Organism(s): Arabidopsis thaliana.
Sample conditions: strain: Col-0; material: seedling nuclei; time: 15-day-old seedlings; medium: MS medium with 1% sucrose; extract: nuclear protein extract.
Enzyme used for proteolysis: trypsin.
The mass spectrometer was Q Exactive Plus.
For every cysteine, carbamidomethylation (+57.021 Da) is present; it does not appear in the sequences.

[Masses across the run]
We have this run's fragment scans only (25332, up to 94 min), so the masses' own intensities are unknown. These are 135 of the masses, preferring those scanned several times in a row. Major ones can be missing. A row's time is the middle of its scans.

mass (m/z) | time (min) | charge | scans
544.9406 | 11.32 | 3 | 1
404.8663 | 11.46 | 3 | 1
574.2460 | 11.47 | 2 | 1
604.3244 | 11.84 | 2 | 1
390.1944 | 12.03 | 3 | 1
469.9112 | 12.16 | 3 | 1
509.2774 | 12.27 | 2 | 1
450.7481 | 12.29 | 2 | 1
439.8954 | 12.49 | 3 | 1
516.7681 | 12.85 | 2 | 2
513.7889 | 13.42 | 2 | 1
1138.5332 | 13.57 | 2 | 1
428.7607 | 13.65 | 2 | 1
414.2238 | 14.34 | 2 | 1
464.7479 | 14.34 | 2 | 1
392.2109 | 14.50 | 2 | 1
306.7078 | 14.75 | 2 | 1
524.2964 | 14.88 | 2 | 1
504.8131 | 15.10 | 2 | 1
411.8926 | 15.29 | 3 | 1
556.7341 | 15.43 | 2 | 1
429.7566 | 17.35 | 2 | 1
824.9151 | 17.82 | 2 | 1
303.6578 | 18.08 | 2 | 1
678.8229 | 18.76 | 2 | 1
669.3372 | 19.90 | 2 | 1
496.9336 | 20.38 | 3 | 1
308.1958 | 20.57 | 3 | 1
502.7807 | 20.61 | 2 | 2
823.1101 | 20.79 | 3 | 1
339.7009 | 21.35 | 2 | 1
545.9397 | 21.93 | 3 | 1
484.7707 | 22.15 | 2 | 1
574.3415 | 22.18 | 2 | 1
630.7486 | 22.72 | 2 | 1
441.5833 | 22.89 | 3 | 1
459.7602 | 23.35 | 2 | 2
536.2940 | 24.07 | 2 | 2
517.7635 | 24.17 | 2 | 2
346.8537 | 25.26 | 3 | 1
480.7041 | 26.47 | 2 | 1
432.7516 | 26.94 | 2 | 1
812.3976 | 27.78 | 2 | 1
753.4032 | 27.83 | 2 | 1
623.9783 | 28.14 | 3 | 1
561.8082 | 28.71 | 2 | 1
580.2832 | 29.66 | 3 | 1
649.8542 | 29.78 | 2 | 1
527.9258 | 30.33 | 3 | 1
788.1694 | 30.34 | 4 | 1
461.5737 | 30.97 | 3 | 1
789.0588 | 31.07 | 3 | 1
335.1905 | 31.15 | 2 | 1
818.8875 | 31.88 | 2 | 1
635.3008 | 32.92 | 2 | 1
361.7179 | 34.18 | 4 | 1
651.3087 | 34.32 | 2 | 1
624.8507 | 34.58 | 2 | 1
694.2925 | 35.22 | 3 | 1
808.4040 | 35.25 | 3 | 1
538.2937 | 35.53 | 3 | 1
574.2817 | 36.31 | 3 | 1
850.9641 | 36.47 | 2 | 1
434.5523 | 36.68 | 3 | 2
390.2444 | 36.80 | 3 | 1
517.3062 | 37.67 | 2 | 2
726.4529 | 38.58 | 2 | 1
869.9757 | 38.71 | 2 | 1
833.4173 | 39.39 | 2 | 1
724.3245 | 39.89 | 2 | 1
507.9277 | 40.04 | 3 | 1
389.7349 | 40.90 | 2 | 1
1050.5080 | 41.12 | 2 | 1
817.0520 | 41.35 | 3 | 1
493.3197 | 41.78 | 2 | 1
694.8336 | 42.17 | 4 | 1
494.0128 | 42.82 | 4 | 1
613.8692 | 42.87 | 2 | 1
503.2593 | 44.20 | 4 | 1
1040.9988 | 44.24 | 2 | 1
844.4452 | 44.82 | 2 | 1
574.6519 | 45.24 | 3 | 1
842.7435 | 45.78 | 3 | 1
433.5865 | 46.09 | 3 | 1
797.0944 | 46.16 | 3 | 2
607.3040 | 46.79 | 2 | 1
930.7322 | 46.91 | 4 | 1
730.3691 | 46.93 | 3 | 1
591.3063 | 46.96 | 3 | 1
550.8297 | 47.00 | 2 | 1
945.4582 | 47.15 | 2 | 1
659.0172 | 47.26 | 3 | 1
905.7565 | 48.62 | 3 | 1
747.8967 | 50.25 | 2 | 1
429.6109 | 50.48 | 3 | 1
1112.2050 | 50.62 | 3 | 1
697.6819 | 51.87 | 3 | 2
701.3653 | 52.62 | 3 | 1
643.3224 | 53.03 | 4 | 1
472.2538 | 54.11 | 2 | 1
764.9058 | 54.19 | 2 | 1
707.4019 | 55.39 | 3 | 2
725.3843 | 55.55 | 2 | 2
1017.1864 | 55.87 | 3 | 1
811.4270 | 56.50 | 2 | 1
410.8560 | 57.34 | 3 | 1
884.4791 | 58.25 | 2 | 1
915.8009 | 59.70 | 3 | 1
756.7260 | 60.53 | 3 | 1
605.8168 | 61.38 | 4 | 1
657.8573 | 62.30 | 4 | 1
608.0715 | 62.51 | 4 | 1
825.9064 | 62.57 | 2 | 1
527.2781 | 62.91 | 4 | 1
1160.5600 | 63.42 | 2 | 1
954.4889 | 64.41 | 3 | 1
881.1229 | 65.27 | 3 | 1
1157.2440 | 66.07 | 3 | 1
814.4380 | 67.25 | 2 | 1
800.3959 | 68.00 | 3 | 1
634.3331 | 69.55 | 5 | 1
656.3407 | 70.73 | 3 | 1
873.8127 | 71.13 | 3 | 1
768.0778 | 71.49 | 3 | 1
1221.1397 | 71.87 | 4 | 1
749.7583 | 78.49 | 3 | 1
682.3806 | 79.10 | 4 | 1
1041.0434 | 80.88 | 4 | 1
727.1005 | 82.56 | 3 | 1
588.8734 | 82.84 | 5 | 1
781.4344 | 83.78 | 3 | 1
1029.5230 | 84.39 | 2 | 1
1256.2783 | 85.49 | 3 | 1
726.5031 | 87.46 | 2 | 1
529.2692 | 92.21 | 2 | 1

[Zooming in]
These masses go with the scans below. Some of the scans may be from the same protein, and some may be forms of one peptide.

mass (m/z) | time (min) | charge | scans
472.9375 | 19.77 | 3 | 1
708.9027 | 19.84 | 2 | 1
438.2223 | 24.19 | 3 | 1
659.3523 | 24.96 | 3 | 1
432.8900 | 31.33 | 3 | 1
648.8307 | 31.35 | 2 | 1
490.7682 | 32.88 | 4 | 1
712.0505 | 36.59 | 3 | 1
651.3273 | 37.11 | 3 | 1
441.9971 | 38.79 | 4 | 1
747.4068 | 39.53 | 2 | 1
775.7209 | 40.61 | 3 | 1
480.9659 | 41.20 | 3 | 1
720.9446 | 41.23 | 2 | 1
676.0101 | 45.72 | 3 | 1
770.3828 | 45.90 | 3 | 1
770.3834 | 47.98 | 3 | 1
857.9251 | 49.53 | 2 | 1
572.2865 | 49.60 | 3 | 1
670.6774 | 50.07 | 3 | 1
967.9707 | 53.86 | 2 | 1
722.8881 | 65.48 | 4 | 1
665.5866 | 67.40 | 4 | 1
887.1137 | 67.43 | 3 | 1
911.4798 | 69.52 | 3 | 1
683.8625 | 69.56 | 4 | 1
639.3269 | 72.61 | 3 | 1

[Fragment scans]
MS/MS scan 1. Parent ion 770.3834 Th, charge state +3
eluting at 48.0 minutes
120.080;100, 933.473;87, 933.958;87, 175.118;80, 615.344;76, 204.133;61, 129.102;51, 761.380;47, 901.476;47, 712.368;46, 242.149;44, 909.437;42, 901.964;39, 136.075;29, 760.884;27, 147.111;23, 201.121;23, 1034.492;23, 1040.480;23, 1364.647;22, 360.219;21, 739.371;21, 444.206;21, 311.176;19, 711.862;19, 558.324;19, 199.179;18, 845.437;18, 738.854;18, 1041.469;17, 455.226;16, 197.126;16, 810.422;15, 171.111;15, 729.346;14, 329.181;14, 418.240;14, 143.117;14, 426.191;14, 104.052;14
Peptide call: AGLSDPGRPIASFMFM[Oxidation]GPTGVGK
Probability correct: 0.90
Peaks accounted for: 104.052 imm(M), 120.080 imm(F), 129.102 y(1)-H2O, 143.117 GL-CO internal, 147.111 y(1), 171.111 GL internal, 201.121 LS internal, 204.133 y(2), 242.149 b(3), 311.176 b(4)-H2O, 329.181 b(4), 360.219 y(4), 426.191 b(5)-H2O, 444.206 b(5), 455.226 y(9)^2, 558.324 y(6), 615.344 y(7), 909.437 y(9), 933.473 y(18)^2, 1034.492 y(20)^2, 1040.480 y(10)

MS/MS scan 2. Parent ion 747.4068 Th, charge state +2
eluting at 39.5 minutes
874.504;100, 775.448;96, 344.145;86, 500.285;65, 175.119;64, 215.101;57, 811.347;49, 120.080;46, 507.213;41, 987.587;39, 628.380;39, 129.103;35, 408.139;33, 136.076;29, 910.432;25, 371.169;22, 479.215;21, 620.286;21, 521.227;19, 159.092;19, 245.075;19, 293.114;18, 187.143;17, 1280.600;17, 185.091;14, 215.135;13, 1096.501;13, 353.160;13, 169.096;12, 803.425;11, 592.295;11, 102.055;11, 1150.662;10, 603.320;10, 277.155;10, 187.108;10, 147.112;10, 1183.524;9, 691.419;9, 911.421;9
Peptide call: VDEYIVFKPLDR
Probability correct: 0.99
Peaks accounted for: 102.055 imm(E), 120.080 imm(F), 136.076 imm(Y), 175.119 y(1), 187.108 a(2), 215.101 b(2), 245.075 DE internal, 277.155 YI internal, 293.114 EY internal, 344.145 b(3), 408.139 DEY internal, 479.215 a(4), 500.285 y(4), 507.213 b(4), 521.227 DEYI internal, 592.295 a(5), 620.286 b(5), 628.380 y(5), 775.448 y(6), 874.504 y(7), 987.587 y(8), 1150.662 y(9)

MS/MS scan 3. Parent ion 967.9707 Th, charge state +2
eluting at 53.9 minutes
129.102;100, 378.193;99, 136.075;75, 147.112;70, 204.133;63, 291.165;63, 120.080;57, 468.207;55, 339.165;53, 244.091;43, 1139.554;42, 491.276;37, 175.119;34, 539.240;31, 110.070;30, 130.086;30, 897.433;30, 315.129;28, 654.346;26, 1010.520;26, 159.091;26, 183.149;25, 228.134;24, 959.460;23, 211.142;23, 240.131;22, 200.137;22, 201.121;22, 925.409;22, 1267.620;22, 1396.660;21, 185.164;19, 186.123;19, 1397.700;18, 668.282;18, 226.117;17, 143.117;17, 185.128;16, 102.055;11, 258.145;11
Peptide call: [Gln->pyro-Glu]-QLNEAEKELNEYLSSGK
Probability correct: 0.99
Peaks accounted for: 102.055 imm(E), 129.102 y(1)-H2O, 130.086 y(1)-NH3, 136.075 imm(Y), 147.112 y(1), 186.123 y(2)-H2O, 200.137 LN-CO internal, 201.121 LS internal, 204.133 y(2), 228.134 LN internal, 240.131 EK-H2O internal, 244.091 NE internal, 258.145 EK internal, 291.165 y(3), 315.129 NEA internal, 339.165 b(3), 378.193 y(4), 468.207 b(4), 491.276 y(5), 539.240 b(5), 654.346 y(6), 668.282 b(6), 897.433 y(8), 925.409 b(8), 959.460 precursor-NH3^2, 1010.520 y(9), 1139.554 y(10)

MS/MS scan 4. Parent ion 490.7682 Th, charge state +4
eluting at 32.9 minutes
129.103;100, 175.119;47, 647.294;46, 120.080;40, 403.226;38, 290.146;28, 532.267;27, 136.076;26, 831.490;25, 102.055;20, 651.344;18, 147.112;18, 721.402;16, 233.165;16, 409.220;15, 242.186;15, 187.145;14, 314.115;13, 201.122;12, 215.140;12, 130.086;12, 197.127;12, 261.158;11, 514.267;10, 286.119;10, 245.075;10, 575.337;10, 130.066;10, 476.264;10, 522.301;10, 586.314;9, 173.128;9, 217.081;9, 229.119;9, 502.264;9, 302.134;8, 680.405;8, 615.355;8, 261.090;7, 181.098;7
Peptide call: LKMEITSKPTALDELDR
Probability correct: 0.99
Peaks accounted for: 102.055 imm(E), 175.119 y(1), 242.186 b(2), 290.146 y(2), 403.226 y(3), 502.264 b(4), 514.267 y(4)-H2O, 532.267 y(4), 615.355 b(5), 647.294 y(5)

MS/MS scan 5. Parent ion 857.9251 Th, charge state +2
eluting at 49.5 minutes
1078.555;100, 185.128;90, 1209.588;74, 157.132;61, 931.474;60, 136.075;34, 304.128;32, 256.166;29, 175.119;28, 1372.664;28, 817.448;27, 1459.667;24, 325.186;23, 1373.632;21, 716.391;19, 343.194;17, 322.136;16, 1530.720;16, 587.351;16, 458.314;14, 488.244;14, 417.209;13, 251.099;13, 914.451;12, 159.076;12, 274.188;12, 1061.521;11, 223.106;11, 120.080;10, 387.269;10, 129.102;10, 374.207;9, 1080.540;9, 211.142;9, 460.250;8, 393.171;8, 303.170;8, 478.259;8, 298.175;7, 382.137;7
Peptide call: ALASYMFNTEEALVR
Probability correct: 0.99
Peaks accounted for: 120.080 imm(F), 136.075 imm(Y), 157.132 a(2), 159.076 AS internal, 175.119 y(1), 185.128 b(2), 256.166 b(3), 274.188 y(2), 304.128 ASY-H2O internal, 322.136 ASY internal, 325.186 b(4)-H2O, 343.194 b(4), 387.269 y(3), 458.314 y(4), 488.244 b(5)-H2O, 587.351 y(5), 716.391 y(6), 817.448 y(7), 914.451 y(8)-NH3, 931.474 y(8), 1061.521 y(9)-NH3, 1078.555 y(9), 1209.588 y(10), 1372.664 y(11), 1459.667 y(12), 1530.720 y(13)

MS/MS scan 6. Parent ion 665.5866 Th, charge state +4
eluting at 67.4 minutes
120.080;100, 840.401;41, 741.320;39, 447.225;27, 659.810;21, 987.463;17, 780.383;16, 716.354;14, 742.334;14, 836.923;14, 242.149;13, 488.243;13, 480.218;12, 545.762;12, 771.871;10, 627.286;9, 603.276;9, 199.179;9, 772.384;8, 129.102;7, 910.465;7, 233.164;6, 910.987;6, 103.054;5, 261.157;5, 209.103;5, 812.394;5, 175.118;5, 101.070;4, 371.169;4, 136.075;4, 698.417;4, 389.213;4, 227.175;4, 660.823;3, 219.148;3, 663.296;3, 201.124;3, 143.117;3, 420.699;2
Peptide call: AHGDVFNVFLQILDDGRVTDSQGR
Probability correct: 0.99
Peaks accounted for: 101.070 imm(Q), 120.080 imm(F), 175.118 y(1), 199.179 IL-CO internal, 201.124 VT internal, 209.103 b(2), 227.175 IL internal, 233.164 FL-CO internal, 242.149 LQ internal, 261.157 FL internal, 371.169 b(7)^2, 389.213 FLQ internal, 420.699 b(8)^2, 447.225 y(4), 480.218 b(5), 488.243 y(9)^2, 545.762 y(10)^2, 603.276 y(11)^2, 627.286 b(6), 659.810 y(12)^2, 663.296 y(6), 716.354 y(13)^2, 741.320 b(7), 771.871 y(14)-NH3^2, 780.383 y(14)^2, 812.394 a(8), 836.923 y(15)^2, 840.401 b(8), 910.465 y(16)^2, 987.463 b(9)

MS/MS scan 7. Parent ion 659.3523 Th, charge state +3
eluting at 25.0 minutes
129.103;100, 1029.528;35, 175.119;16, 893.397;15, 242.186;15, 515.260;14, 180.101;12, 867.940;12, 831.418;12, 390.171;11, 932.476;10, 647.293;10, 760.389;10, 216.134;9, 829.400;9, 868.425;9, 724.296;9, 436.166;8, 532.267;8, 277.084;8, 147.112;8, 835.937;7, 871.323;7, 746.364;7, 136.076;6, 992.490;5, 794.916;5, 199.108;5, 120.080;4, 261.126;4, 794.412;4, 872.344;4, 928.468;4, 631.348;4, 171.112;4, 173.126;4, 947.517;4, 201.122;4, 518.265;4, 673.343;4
Compared with scan 4, this peptide measures about 15.99 Da heavier. Recurring here: scan 4's b(2), y(1), y(4) and y(5). Shifted by that mass: that scan's b(4) to 518.265, b(5) to 631.348.
Peptide call: LKM[Oxidation]EITSKPTALDELDR
Probability correct: 0.99
Peaks accounted for: 175.119 y(1), 242.186 b(2), 390.171 M[Oxidation]EI internal, 515.260 y(9)^2, 518.265 b(4), 532.267 y(4), 631.348 b(5), 647.293 y(5), 673.343 y(12)^2, 760.389 y(6), 794.412 y(14)^2, 794.916 y(14)^2 isotope, 831.418 y(7), 835.937 y(15)-CH4SO^2, 867.940 y(15)^2, 932.476 y(8), 947.517 b(8), 1029.528 y(9)

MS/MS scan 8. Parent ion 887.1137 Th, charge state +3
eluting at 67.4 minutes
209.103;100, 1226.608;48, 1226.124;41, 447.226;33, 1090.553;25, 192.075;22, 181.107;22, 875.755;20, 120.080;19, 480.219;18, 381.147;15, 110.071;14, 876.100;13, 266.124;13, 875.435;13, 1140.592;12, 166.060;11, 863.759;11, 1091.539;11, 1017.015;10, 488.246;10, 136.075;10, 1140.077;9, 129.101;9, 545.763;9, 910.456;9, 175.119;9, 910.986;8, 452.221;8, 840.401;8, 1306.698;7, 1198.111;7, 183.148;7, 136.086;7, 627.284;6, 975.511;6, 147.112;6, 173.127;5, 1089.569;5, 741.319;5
Same neutral mass as scan 6, in a different charge state and at about the same time. The peaks in common include scan 6's b(6), b(7), b(8), y(1), y(4), y(9)^2, y(10)^2 and y(16)^2.
Peptide call: AHGDVFNVFLQILDDGRVTDSQGR
Probability correct: 0.90
Peaks accounted for: 110.071 imm(H), 120.080 imm(F), 175.119 y(1), 181.107 a(2), 209.103 b(2), 266.124 b(3), 381.147 b(4), 447.226 y(4), 452.221 a(5), 480.219 b(5), 488.246 y(9)^2, 545.763 y(10)^2, 627.284 b(6), 741.319 b(7), 840.401 b(8), 910.456 y(16)^2, 975.511 y(9), 1017.015 y(18)^2, 1090.553 y(19)^2, 1140.077 y(20)^2, 1226.124 y(22)^2

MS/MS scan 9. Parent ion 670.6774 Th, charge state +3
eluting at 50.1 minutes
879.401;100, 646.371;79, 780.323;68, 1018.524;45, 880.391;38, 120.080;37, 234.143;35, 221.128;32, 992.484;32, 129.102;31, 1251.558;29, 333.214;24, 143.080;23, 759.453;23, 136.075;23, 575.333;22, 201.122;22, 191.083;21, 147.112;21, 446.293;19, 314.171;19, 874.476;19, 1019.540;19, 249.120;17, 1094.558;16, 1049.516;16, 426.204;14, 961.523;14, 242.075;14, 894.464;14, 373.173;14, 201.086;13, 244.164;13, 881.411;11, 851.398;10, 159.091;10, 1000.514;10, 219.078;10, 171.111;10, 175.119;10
Peptide call: SMFREEVLGSDIAEIVSK
Probability correct: 0.99
Peaks accounted for: 120.080 imm(F), 129.102 y(1)-H2O, 147.112 y(1), 171.111 LG internal, 191.083 a(2), 201.086 AE internal, 219.078 b(2), 234.143 y(2), 314.171 IAE internal, 333.214 y(3), 446.293 y(4), 575.333 y(5), 646.371 y(6), 759.453 y(7), 780.323 b(6), 851.398 a(7), 874.476 y(8), 879.401 b(7), 961.523 y(9), 992.484 b(8), 1000.514 y(10)-H2O, 1018.524 y(10), 1049.516 b(9), 1251.558 b(11)

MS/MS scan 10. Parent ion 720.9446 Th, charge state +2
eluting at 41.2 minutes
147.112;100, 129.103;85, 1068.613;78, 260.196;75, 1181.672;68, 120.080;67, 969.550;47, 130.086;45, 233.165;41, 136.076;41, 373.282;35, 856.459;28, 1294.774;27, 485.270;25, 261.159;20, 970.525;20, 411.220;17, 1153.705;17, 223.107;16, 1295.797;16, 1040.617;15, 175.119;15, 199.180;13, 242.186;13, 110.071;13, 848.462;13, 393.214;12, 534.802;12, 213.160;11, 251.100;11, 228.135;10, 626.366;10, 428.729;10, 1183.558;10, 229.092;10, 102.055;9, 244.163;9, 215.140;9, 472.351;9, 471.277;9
Peptide call: LNRIETELVLLK
Probability correct: 0.99
Peaks accounted for: 102.055 imm(E), 129.103 y(1)-H2O, 130.086 y(1)-NH3, 147.112 y(1), 213.160 LV internal, 228.135 b(2), 242.186 y(2)-H2O, 260.196 y(2), 373.282 y(3), 428.729 b(7)^2, 472.351 y(4), 485.270 b(8)^2, 534.802 b(9)^2, 626.366 b(5), 856.459 b(7), 969.550 b(8), 1040.617 y(9)-NH3, 1068.613 b(9), 1181.672 b(10), 1294.774 b(11)

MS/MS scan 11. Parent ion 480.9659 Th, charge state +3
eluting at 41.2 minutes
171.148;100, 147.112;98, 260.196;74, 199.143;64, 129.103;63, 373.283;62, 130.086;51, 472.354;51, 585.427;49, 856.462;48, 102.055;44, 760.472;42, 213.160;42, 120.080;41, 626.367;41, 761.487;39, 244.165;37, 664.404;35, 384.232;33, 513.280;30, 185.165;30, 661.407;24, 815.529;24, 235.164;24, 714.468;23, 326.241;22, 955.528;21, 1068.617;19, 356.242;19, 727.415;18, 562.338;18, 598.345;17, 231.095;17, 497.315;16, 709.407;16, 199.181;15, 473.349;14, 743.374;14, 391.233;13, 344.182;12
Same neutral mass as scan 10, at another charge and at about the same time. The peaks in common include scan 10's b(5), b(7), b(9), y(1), y(2), y(3) and y(4).
Peptide call: LNRIETELVLLK
Probability correct: 0.99
Peaks accounted for: 102.055 imm(E), 129.103 y(1)-H2O, 130.086 y(1)-NH3, 147.112 y(1), 185.165 LV-CO internal, 213.160 LV internal, 260.196 y(2), 344.182 IET internal, 356.242 a(3), 373.283 y(3), 384.232 b(3), 472.354 y(4), 497.315 b(4), 513.280 NRIE internal, 585.427 y(5), 626.367 b(5), 664.404 y(11)^2, 709.407 b(6)-H2O, 714.468 y(6), 727.415 b(6), 815.529 y(7), 856.462 b(7), 1068.617 b(9)

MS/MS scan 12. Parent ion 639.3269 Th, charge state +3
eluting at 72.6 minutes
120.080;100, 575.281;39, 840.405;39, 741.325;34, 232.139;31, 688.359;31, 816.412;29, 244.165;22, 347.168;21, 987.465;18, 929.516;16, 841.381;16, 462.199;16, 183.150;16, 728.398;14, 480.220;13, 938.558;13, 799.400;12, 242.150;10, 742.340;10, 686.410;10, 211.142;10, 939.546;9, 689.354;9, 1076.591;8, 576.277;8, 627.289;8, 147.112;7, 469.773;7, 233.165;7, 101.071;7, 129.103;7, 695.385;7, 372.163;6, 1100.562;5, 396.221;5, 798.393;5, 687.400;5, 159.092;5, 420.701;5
Relative to scan 6, the neutral mass is about 743.36 Da lighter. The peaks in common include that scan's b(5), b(6), b(7), b(8), b(8)^2 and b(9).
Peptide call: AHGDVFNVFLQILDDGR
Probability correct: 0.99
Peaks accounted for: 101.071 imm(Q), 120.080 imm(F), 232.139 y(2), 242.150 LQ internal, 347.168 y(3), 420.701 b(8)^2, 462.199 y(4), 480.220 b(5), 575.281 y(5), 627.289 b(6), 688.359 y(6), 741.325 b(7), 799.400 y(7)-NH3, 816.412 y(7), 840.405 b(8), 929.516 y(8), 987.465 b(9), 1076.591 y(9), 1100.562 b(10)

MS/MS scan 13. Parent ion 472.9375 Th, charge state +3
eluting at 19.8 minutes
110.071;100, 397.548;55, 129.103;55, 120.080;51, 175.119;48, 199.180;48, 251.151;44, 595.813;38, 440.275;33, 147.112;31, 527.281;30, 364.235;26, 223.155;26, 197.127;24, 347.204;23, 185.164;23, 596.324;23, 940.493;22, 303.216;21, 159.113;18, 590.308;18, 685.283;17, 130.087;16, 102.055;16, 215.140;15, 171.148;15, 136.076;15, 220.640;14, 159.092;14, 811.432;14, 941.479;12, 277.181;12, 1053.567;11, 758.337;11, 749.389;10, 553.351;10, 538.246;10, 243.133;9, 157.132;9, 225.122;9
Peptide call: LLHLEEELHKR
Probability correct: 0.99
Peaks accounted for: 102.055 imm(E), 110.071 imm(H), 175.119 y(1), 199.180 a(2), 215.140 LE-CO internal, 220.640 y(3)^2, 223.155 LH-CO internal, 225.122 LE-H2O internal, 243.133 LE internal, 251.151 LH internal, 277.181 y(4)^2, 303.216 y(2), 364.235 b(3), 397.548 y(9)^3, 440.275 y(3), 527.281 y(8)^2, 553.351 y(4), 595.813 y(9)^2, 811.432 y(6), 940.493 y(7), 1053.567 y(8)

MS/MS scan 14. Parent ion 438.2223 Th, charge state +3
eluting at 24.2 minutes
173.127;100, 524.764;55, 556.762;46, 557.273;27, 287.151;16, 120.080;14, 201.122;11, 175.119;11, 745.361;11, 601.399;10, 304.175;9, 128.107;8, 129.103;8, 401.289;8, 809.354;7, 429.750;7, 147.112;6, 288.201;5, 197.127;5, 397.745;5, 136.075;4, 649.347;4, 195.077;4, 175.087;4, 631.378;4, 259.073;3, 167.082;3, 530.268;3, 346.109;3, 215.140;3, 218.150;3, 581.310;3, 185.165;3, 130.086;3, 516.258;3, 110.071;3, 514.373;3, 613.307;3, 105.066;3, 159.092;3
Peptide call: SIFRPEFM[Oxidation]NR
Probability correct: 0.90
Peaks accounted for: 120.080 imm(F), 173.127 a(2), 175.119 y(1), 201.122 b(2), 304.175 FR internal, 524.764 y(8)-CH4SO^2, 530.268 FRPE internal, 556.762 y(8)^2, 581.310 y(9)-CH4SO^2, 613.307 y(9)^2, 745.361 y(6)-CH4SO, 809.354 y(6)

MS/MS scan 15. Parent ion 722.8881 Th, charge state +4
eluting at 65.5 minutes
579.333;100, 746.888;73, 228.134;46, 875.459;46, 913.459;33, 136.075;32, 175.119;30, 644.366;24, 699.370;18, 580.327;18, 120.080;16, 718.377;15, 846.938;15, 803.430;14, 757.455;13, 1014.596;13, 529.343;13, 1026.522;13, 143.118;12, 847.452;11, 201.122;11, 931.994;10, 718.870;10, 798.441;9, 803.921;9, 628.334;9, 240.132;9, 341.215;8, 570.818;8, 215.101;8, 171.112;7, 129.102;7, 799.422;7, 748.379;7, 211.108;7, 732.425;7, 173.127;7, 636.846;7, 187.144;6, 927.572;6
Peptide call: INITDAAVDLLGSLGYDPNYGARPVKR
Probability correct: 0.99
Peaks accounted for: 136.075 imm(Y), 143.118 AV-CO internal, 171.112 AV internal, 173.127 SL-CO internal, 175.119 y(1), 201.122 SL internal, 211.108 b(2)-NH3, 215.101 VD internal, 228.134 b(2), 341.215 b(3), 570.818 y(10)-NH3^2, 579.333 y(10)^2, 628.334 b(6), 636.846 y(11)^2, 699.370 b(7), 718.377 y(12)^2, 746.888 y(13)^2, 798.441 b(8), 803.430 y(14)^2, 846.938 y(15)^2, 875.459 y(16)^2, 913.459 b(9), 931.994 y(17)^2

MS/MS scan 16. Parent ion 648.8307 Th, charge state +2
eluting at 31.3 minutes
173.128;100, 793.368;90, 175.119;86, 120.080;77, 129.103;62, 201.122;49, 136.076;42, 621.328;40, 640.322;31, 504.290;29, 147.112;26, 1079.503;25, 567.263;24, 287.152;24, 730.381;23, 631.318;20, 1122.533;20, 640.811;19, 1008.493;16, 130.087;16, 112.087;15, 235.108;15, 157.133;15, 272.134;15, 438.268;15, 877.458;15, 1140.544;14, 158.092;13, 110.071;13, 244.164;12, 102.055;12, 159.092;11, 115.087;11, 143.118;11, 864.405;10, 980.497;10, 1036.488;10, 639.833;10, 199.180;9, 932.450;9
Against scan 14, this peptide measures about 16.00 Da lighter. Shared peaks include that scan's b(2) and y(1). Shifted by that mass: that scan's y(6) to 793.368.
Peptide call: SIFRPEFMNR
Probability correct: 0.99
Peaks accounted for: 102.055 imm(E), 112.087 imm(R-NH3), 120.080 imm(F), 158.092 y(1)-NH3, 173.128 a(2), 175.119 y(1), 201.122 b(2), 272.134 y(2)-NH3, 504.290 b(4), 567.263 y(4), 639.833 precursor-H2O^2, 640.322 precursor-NH3^2, 730.381 b(6), 793.368 y(6), 877.458 b(7), 932.450 y(7)-NH3, 980.497 a(8), 1008.493 b(8), 1079.503 y(8)-NH3, 1122.533 b(9)

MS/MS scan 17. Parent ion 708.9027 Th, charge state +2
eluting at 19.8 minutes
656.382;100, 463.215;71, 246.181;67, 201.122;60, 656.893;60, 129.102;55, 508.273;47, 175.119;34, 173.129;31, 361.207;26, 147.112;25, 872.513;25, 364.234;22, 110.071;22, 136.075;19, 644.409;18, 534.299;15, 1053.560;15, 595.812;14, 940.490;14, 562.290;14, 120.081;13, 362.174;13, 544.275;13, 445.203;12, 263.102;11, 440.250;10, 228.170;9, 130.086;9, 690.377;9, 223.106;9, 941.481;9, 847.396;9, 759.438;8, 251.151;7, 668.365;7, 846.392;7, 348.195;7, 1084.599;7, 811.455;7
The same neutral mass as scan 13, at another charge and at about the same time. Recurring here: that scan's b(3), y(1), y(7), y(8) and y(9)^2.
Peptide call: LLHLEEELHKR
Probability correct: 0.90
Peaks accounted for: 110.071 imm(H), 175.119 y(1), 364.234 b(3), 595.812 y(9)^2, 811.455 y(6), 940.490 y(7), 1053.560 y(8)

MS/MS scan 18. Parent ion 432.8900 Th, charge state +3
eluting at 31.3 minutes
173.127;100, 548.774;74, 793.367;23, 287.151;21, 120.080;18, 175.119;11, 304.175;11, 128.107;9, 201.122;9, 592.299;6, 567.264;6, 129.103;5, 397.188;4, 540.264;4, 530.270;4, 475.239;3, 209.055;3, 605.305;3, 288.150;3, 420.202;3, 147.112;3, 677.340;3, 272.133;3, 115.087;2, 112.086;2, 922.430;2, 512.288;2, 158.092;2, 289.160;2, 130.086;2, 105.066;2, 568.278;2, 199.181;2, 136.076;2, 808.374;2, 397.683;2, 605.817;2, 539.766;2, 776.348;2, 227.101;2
Same neutral mass as scan 16, in a different charge state and at about the same time. Recurring here: scan 16's b(2), y(1), y(4) and y(6).
Peptide call: SIFRPEFMNR
Probability correct: 0.99
Peaks accounted for: 112.086 imm(R-NH3), 120.080 imm(F), 158.092 y(1)-NH3, 173.127 a(2), 175.119 y(1), 201.122 b(2), 227.101 PE internal, 272.133 y(2)-NH3, 289.160 y(2), 304.175 FR internal, 397.188 y(6)^2, 420.202 y(3), 475.239 y(7)^2, 530.270 FRPE internal, 539.766 y(8)-H2O^2, 540.264 y(8)-NH3^2, 548.774 y(8)^2, 567.264 y(4), 605.305 y(9)^2, 776.348 y(6)-NH3, 793.367 y(6)

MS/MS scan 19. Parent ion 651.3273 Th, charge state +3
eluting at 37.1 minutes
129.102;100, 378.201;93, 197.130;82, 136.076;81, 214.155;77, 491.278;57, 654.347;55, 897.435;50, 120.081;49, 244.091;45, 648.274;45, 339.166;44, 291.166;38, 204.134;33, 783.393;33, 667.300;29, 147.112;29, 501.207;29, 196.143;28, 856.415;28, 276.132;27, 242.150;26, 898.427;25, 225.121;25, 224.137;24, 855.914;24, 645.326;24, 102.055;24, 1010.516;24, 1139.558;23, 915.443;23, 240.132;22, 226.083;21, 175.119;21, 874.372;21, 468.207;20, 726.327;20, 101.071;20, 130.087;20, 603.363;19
Against scan 3, the neutral mass is about 17.03 Da heavier. Recurring here: that scan's y(2), y(3), y(4), y(5), y(6), y(8), y(9) and y(10).
Peptide call: QLNEAEKELNEYLSSGK
Probability correct: 0.99
Peaks accounted for: 101.071 a(1), 102.055 imm(E), 129.102 y(1)-H2O, 130.087 y(1)-NH3, 136.076 imm(Y), 147.112 y(1), 204.134 y(2), 214.155 a(2), 224.137 b(2)-H2O, 225.121 b(2)-NH3, 226.083 NE-H2O internal, 242.150 b(2), 244.091 NE internal, 291.166 y(3), 339.166 b(3)-NH3, 378.201 y(4), 468.207 b(4)-NH3, 491.278 y(5), 645.326 precursor-H2O^3, 654.347 y(6), 667.300 b(6)-H2O, 783.393 y(7), 855.914 y(15)^2, 856.415 y(15)^2 isotope, 897.435 y(8), 1010.516 y(9), 1139.558 y(10)

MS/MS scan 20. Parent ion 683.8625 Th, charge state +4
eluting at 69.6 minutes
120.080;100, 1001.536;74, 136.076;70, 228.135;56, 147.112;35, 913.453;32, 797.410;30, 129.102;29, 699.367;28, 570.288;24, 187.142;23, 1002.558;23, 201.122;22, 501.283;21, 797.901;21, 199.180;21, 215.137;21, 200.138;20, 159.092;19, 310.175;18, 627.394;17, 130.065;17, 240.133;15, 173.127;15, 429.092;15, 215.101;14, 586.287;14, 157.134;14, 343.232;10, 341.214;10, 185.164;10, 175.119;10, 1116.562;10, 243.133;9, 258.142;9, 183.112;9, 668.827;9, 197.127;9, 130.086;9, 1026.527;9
Against scan 15, this peptide measures about 156.10 Da lighter. The peaks in common include that scan's b(2), b(3), b(7) and b(9). Moved by the same mass, divided by the ion's charge: that scan's y(10)^2 to 501.283 (y(9)^2 here), y(13)^2 to 668.827 (y(12)^2 here), y(16)^2 to 797.410 (y(15)^2 here).
Peptide call: INITDAAVDLLGSLGYDPNYGARPVK
Probability correct: 0.90
Peaks accounted for: 129.102 y(1)-H2O, 130.086 y(1)-NH3, 136.076 imm(Y), 147.112 y(1), 173.127 SL-CO internal, 183.112 SL-H2O internal, 187.142 IT-CO internal, 197.127 PV internal, 200.138 a(2), 201.122 SL internal, 215.101 VD internal, 215.137 IT internal, 228.135 b(2), 240.133 LGS-H2O internal, 258.142 LGS internal, 341.214 b(3), 343.232 y(3), 501.283 y(9)^2, 627.394 y(6), 668.827 y(12)^2, 699.367 b(7), 797.410 y(15)^2, 913.453 b(9), 1001.536 y(9), 1026.527 b(10), 1116.562 y(10)

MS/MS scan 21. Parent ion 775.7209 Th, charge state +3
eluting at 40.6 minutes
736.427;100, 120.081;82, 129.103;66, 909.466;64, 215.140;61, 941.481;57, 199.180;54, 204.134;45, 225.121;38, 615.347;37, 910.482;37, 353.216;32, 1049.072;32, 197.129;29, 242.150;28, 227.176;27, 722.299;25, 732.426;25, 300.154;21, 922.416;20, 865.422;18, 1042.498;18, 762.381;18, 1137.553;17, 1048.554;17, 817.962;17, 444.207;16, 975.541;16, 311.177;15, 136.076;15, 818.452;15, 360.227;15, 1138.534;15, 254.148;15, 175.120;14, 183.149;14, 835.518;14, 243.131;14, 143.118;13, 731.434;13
Compared with scan 1, this peptide measures about 16.01 Da heavier. Shared peaks include that scan's b(3), b(5), y(2), y(4) and y(7). Shifted by that mass, divided by the ion's charge: that scan's y(18)^2 to 941.481, y(20)^2 to 1042.498.
Peptide call: AGLSDPGRPIASFM[Oxidation]FM[Oxidation]GPTGVGK
Probability correct: 0.90
Peaks accounted for: 120.081 imm(F), 129.103 y(1)-H2O, 204.134 y(2), 242.150 b(3), 311.177 b(4)-H2O, 360.227 y(4), 444.207 b(5), 615.347 y(7), 762.381 y(8), 909.466 y(9), 941.481 y(18)^2, 1042.498 y(20)^2

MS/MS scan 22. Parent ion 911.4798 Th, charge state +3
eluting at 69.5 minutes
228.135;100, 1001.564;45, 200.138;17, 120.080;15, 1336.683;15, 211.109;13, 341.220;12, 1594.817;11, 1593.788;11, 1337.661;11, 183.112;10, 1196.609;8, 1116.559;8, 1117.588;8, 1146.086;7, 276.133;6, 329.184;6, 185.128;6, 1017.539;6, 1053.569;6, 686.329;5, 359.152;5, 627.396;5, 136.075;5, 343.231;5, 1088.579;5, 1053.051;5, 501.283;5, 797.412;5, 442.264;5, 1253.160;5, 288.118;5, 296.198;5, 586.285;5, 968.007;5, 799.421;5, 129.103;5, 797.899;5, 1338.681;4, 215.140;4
The same neutral mass as scan 20, in a different charge state and at about the same time. The peaks in common include scan 20's b(2), b(3), y(3), y(6), y(9)^2, y(10) and y(15)^2.
Peptide call: INITDAAVDLLGSLGYDPNYGARPVK
Probability correct: 0.99
Peaks accounted for: 129.103 y(1)-H2O, 136.075 imm(Y), 200.138 a(2), 211.109 b(2)-NH3, 215.140 IT internal, 228.135 b(2), 288.118 TDA internal, 329.184 NIT internal, 341.220 b(3), 343.231 y(3), 442.264 b(4), 501.283 y(9)^2, 627.396 y(6), 797.412 y(15)^2, 968.007 y(18)^2, 1001.564 y(9), 1017.539 y(19)^2, 1053.051 y(20)^2, 1088.579 y(21)^2, 1116.559 y(10), 1146.086 y(22)^2, 1196.609 y(23)^2, 1253.160 y(24)^2, 1336.683 y(12), 1593.788 y(15)

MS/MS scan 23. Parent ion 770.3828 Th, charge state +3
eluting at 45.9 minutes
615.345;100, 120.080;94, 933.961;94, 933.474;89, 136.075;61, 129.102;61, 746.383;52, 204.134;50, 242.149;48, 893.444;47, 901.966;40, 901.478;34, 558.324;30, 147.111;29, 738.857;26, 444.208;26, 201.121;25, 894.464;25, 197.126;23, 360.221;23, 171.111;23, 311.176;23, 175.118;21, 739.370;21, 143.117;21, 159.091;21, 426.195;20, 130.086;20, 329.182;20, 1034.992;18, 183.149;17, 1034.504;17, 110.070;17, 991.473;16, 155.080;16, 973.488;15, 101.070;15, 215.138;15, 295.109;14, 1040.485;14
Same precursor as scan 1, but 2 min earlier. A modification may sit on another residue here, which would move the fragments between the two sites. The peaks in common include scan 1's y(1), y(2), y(4), y(6), y(7), y(10), y(18)^2 and y(20)^2.
Peptide call: AGLSDPGRPIASFM[Oxidation]FMGPTGVGK
Probability correct: 0.99
Peaks accounted for: 101.070 a(2), 120.080 imm(F), 129.102 y(1)-H2O, 130.086 y(1)-NH3, 143.117 GL-CO internal, 147.111 y(1), 155.080 PG internal, 171.111 GL internal, 201.121 LS internal, 204.134 y(2), 242.149 b(3), 295.109 FM[Oxidation] internal, 329.182 b(4), 360.221 y(4), 426.195 b(5)-H2O, 444.208 b(5), 558.324 y(6), 615.345 y(7), 746.383 y(8), 893.444 y(9), 901.478 y(18)-CH4SO^2, 933.474 y(18)^2, 1034.504 y(20)^2, 1040.485 y(10)

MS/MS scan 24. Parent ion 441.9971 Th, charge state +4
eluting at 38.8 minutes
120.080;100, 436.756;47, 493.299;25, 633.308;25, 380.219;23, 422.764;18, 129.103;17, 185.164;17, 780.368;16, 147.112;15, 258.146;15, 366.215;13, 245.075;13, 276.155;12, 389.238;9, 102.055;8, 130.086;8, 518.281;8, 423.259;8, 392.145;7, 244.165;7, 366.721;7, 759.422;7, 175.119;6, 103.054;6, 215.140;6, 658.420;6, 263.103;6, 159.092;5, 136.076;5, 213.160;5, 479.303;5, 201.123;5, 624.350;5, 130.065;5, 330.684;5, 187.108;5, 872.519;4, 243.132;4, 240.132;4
Peptide call: RRPYSVILFDEIEK
Probability correct: 0.99
Peaks accounted for: 102.055 imm(E), 120.080 imm(F), 129.103 y(1)-H2O, 130.086 y(1)-NH3, 136.076 imm(Y), 147.112 y(1), 185.164 VI-CO internal, 187.108 SV internal, 213.160 VI internal, 215.140 EI-CO internal, 243.132 EI internal, 245.075 DE internal, 258.146 y(2)-H2O, 263.103 FD internal, 276.155 y(2), 330.684 b(5)^2, 380.219 b(6)^2, 389.238 y(3), 392.145 FDE internal, 436.756 b(7)^2, 493.299 b(8)^2, 518.281 y(4), 624.350 b(10)^2, 633.308 y(5), 759.422 b(6), 780.368 y(6), 872.519 b(7)

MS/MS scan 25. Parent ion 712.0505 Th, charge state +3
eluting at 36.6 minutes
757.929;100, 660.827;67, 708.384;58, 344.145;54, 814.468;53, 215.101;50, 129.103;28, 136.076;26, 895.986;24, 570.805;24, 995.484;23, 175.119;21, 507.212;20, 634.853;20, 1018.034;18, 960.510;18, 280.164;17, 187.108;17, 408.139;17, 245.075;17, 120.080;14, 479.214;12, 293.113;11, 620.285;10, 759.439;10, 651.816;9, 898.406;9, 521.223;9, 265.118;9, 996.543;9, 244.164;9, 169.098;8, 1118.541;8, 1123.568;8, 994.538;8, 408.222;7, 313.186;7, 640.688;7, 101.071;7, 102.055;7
Against scan 2, this peptide measures about 640.33 Da heavier. The peaks in common include that scan's b(2), b(3), b(4), b(5) and y(1).
Peptide call: VDEYIVFKPLDREQINR
Probability correct: 0.99
Peaks accounted for: 101.071 imm(Q), 102.055 imm(E), 120.080 imm(F), 136.076 imm(Y), 175.119 y(1), 187.108 a(2), 215.101 b(2), 245.075 DE internal, 265.118 EY-CO internal, 293.113 EY internal, 344.145 b(3), 408.139 DEY internal, 408.222 y(6)^2, 507.212 b(4), 521.223 DEYI internal, 570.805 y(9)^2, 620.285 b(5), 634.853 y(10)^2, 708.384 y(11)^2, 757.929 y(12)^2, 814.468 y(13)^2, 895.986 y(14)^2, 960.510 y(15)^2, 994.538 b(8), 1018.034 y(16)^2, 1123.568 y(9)-NH3

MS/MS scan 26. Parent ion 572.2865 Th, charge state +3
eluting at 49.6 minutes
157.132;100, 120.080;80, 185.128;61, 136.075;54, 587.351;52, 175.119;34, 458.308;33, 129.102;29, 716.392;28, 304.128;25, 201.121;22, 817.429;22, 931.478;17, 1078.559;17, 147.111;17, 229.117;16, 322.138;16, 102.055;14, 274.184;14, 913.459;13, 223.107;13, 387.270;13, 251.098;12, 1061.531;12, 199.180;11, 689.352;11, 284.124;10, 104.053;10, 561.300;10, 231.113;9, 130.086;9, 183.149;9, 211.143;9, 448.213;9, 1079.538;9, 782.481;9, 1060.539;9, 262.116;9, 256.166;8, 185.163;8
Same neutral mass as scan 5, in a different charge state and at about the same time. The peaks in common include scan 5's y(1), y(2), y(3), y(4), y(5), y(6), y(8) and y(9).
Peptide call: ALASYMFNTEEALVR
Probability correct: 0.99
Peaks accounted for: 102.055 imm(E), 104.053 imm(M), 120.080 imm(F), 136.075 imm(Y), 157.132 a(2), 175.119 y(1), 185.128 b(2), 256.166 b(3), 262.116 FN internal, 274.184 y(2), 304.128 ASY-H2O internal, 322.138 ASY internal, 387.270 y(3), 458.308 y(4), 587.351 y(5), 716.392 y(6), 931.478 y(8), 1060.539 y(9)-H2O, 1061.531 y(9)-NH3, 1078.559 y(9)

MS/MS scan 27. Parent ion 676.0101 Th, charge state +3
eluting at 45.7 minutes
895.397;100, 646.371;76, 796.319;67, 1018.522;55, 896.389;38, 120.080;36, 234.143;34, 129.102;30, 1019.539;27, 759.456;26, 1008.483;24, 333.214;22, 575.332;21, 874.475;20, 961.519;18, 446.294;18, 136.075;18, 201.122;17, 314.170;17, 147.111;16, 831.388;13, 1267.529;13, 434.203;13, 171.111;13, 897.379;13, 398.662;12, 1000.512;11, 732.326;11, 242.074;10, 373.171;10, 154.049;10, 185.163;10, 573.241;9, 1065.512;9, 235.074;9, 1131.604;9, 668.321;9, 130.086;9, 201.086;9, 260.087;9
Against scan 9, the neutral mass is about 16.00 Da heavier. Recurring here: that scan's y(3), y(4), y(5), y(6), y(7), y(8), y(9) and y(10). Moved by the same mass: that scan's b(2) to 235.074, b(6) to 796.319, b(7) to 895.397, b(8) to 1008.483, b(9) to 1065.512.
Peptide call: SM[Oxidation]FREEVLGSDIAEIVSK
Probability correct: 0.99
Peaks accounted for: 120.080 imm(F), 129.102 y(1)-H2O, 130.086 y(1)-NH3, 147.111 y(1), 171.111 LG internal, 201.086 AE internal, 234.143 y(2), 235.074 b(2), 242.074 GSD-H2O internal, 260.087 GSD internal, 314.170 IAE internal, 333.214 y(3), 373.171 LGSD internal, 398.662 b(6)^2, 446.294 y(4), 575.332 y(5), 646.371 y(6), 732.326 b(6)-CH4SO, 759.456 y(7), 796.319 b(6), 831.388 b(7)-CH4SO, 874.475 y(8), 895.397 b(7), 961.519 y(9), 1000.512 y(10)-H2O, 1008.483 b(8), 1018.522 y(10), 1065.512 b(9), 1131.604 y(11), 1267.529 b(11)

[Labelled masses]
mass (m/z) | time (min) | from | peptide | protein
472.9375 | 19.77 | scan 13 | LLHLEEELHKR | CLPB3
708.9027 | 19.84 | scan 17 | LLHLEEELHKR | CLPB3
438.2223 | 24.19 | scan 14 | SIFRPEFM[Oxidation]NR | CLPB3
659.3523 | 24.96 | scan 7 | LKM[Oxidation]EITSKPTALDELDR | CLPB3
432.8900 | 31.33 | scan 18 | SIFRPEFMNR | CLPB3
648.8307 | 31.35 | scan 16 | SIFRPEFMNR | CLPB3
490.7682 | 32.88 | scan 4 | LKMEITSKPTALDELDR | CLPB3
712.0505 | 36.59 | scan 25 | VDEYIVFKPLDREQINR | CLPB3
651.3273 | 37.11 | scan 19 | QLNEAEKELNEYLSSGK | CLPB3
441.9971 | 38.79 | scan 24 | RRPYSVILFDEIEK | CLPB3
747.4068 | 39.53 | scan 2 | VDEYIVFKPLDR | CLPB3
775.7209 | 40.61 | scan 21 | AGLSDPGRPIASFM[Oxidation]FM[Oxidation]GPTGVGK | CLPB3
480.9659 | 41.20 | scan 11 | LNRIETELVLLK | CLPB3
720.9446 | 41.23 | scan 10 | LNRIETELVLLK | CLPB3
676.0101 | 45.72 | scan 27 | SM[Oxidation]FREEVLGSDIAEIVSK | CLPB3
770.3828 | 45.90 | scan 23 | AGLSDPGRPIASFM[Oxidation]FMGPTGVGK | CLPB3
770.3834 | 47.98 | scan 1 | AGLSDPGRPIASFMFM[Oxidation]GPTGVGK | CLPB3
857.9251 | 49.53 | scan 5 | ALASYMFNTEEALVR | CLPB3
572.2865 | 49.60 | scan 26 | ALASYMFNTEEALVR | CLPB3
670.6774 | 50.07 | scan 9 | SMFREEVLGSDIAEIVSK | CLPB3
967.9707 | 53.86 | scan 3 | [Gln->pyro-Glu]-QLNEAEKELNEYLSSGK | CLPB3
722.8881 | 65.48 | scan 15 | INITDAAVDLLGSLGYDPNYGARPVKR | CLPB3
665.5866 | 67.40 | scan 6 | AHGDVFNVFLQILDDGRVTDSQGR | CLPB3
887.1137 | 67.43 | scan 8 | AHGDVFNVFLQILDDGRVTDSQGR | CLPB3
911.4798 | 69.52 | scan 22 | INITDAAVDLLGSLGYDPNYGARPVK | CLPB3
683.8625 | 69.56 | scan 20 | INITDAAVDLLGSLGYDPNYGARPVK | CLPB3
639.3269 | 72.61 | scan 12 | AHGDVFNVFLQILDDGR | CLPB3

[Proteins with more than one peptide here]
- Scans 1, 2, 3, 4, 5, 6, 7, 8, 9, 10, 11, 12, 13, 14, 15, 16, 17, 18, 19, 20, 21, 22, 23, 24, 25, 26 and 27: 15 peptides of Chaperone protein ClpB3, chloroplastic (CLPB3, Q9LF37). These scans cover residues 477-493, 517-528, 588-622, 639-649, 669-691, 697-711, 748-785, 831-857 and 877-903 of its 968 residues.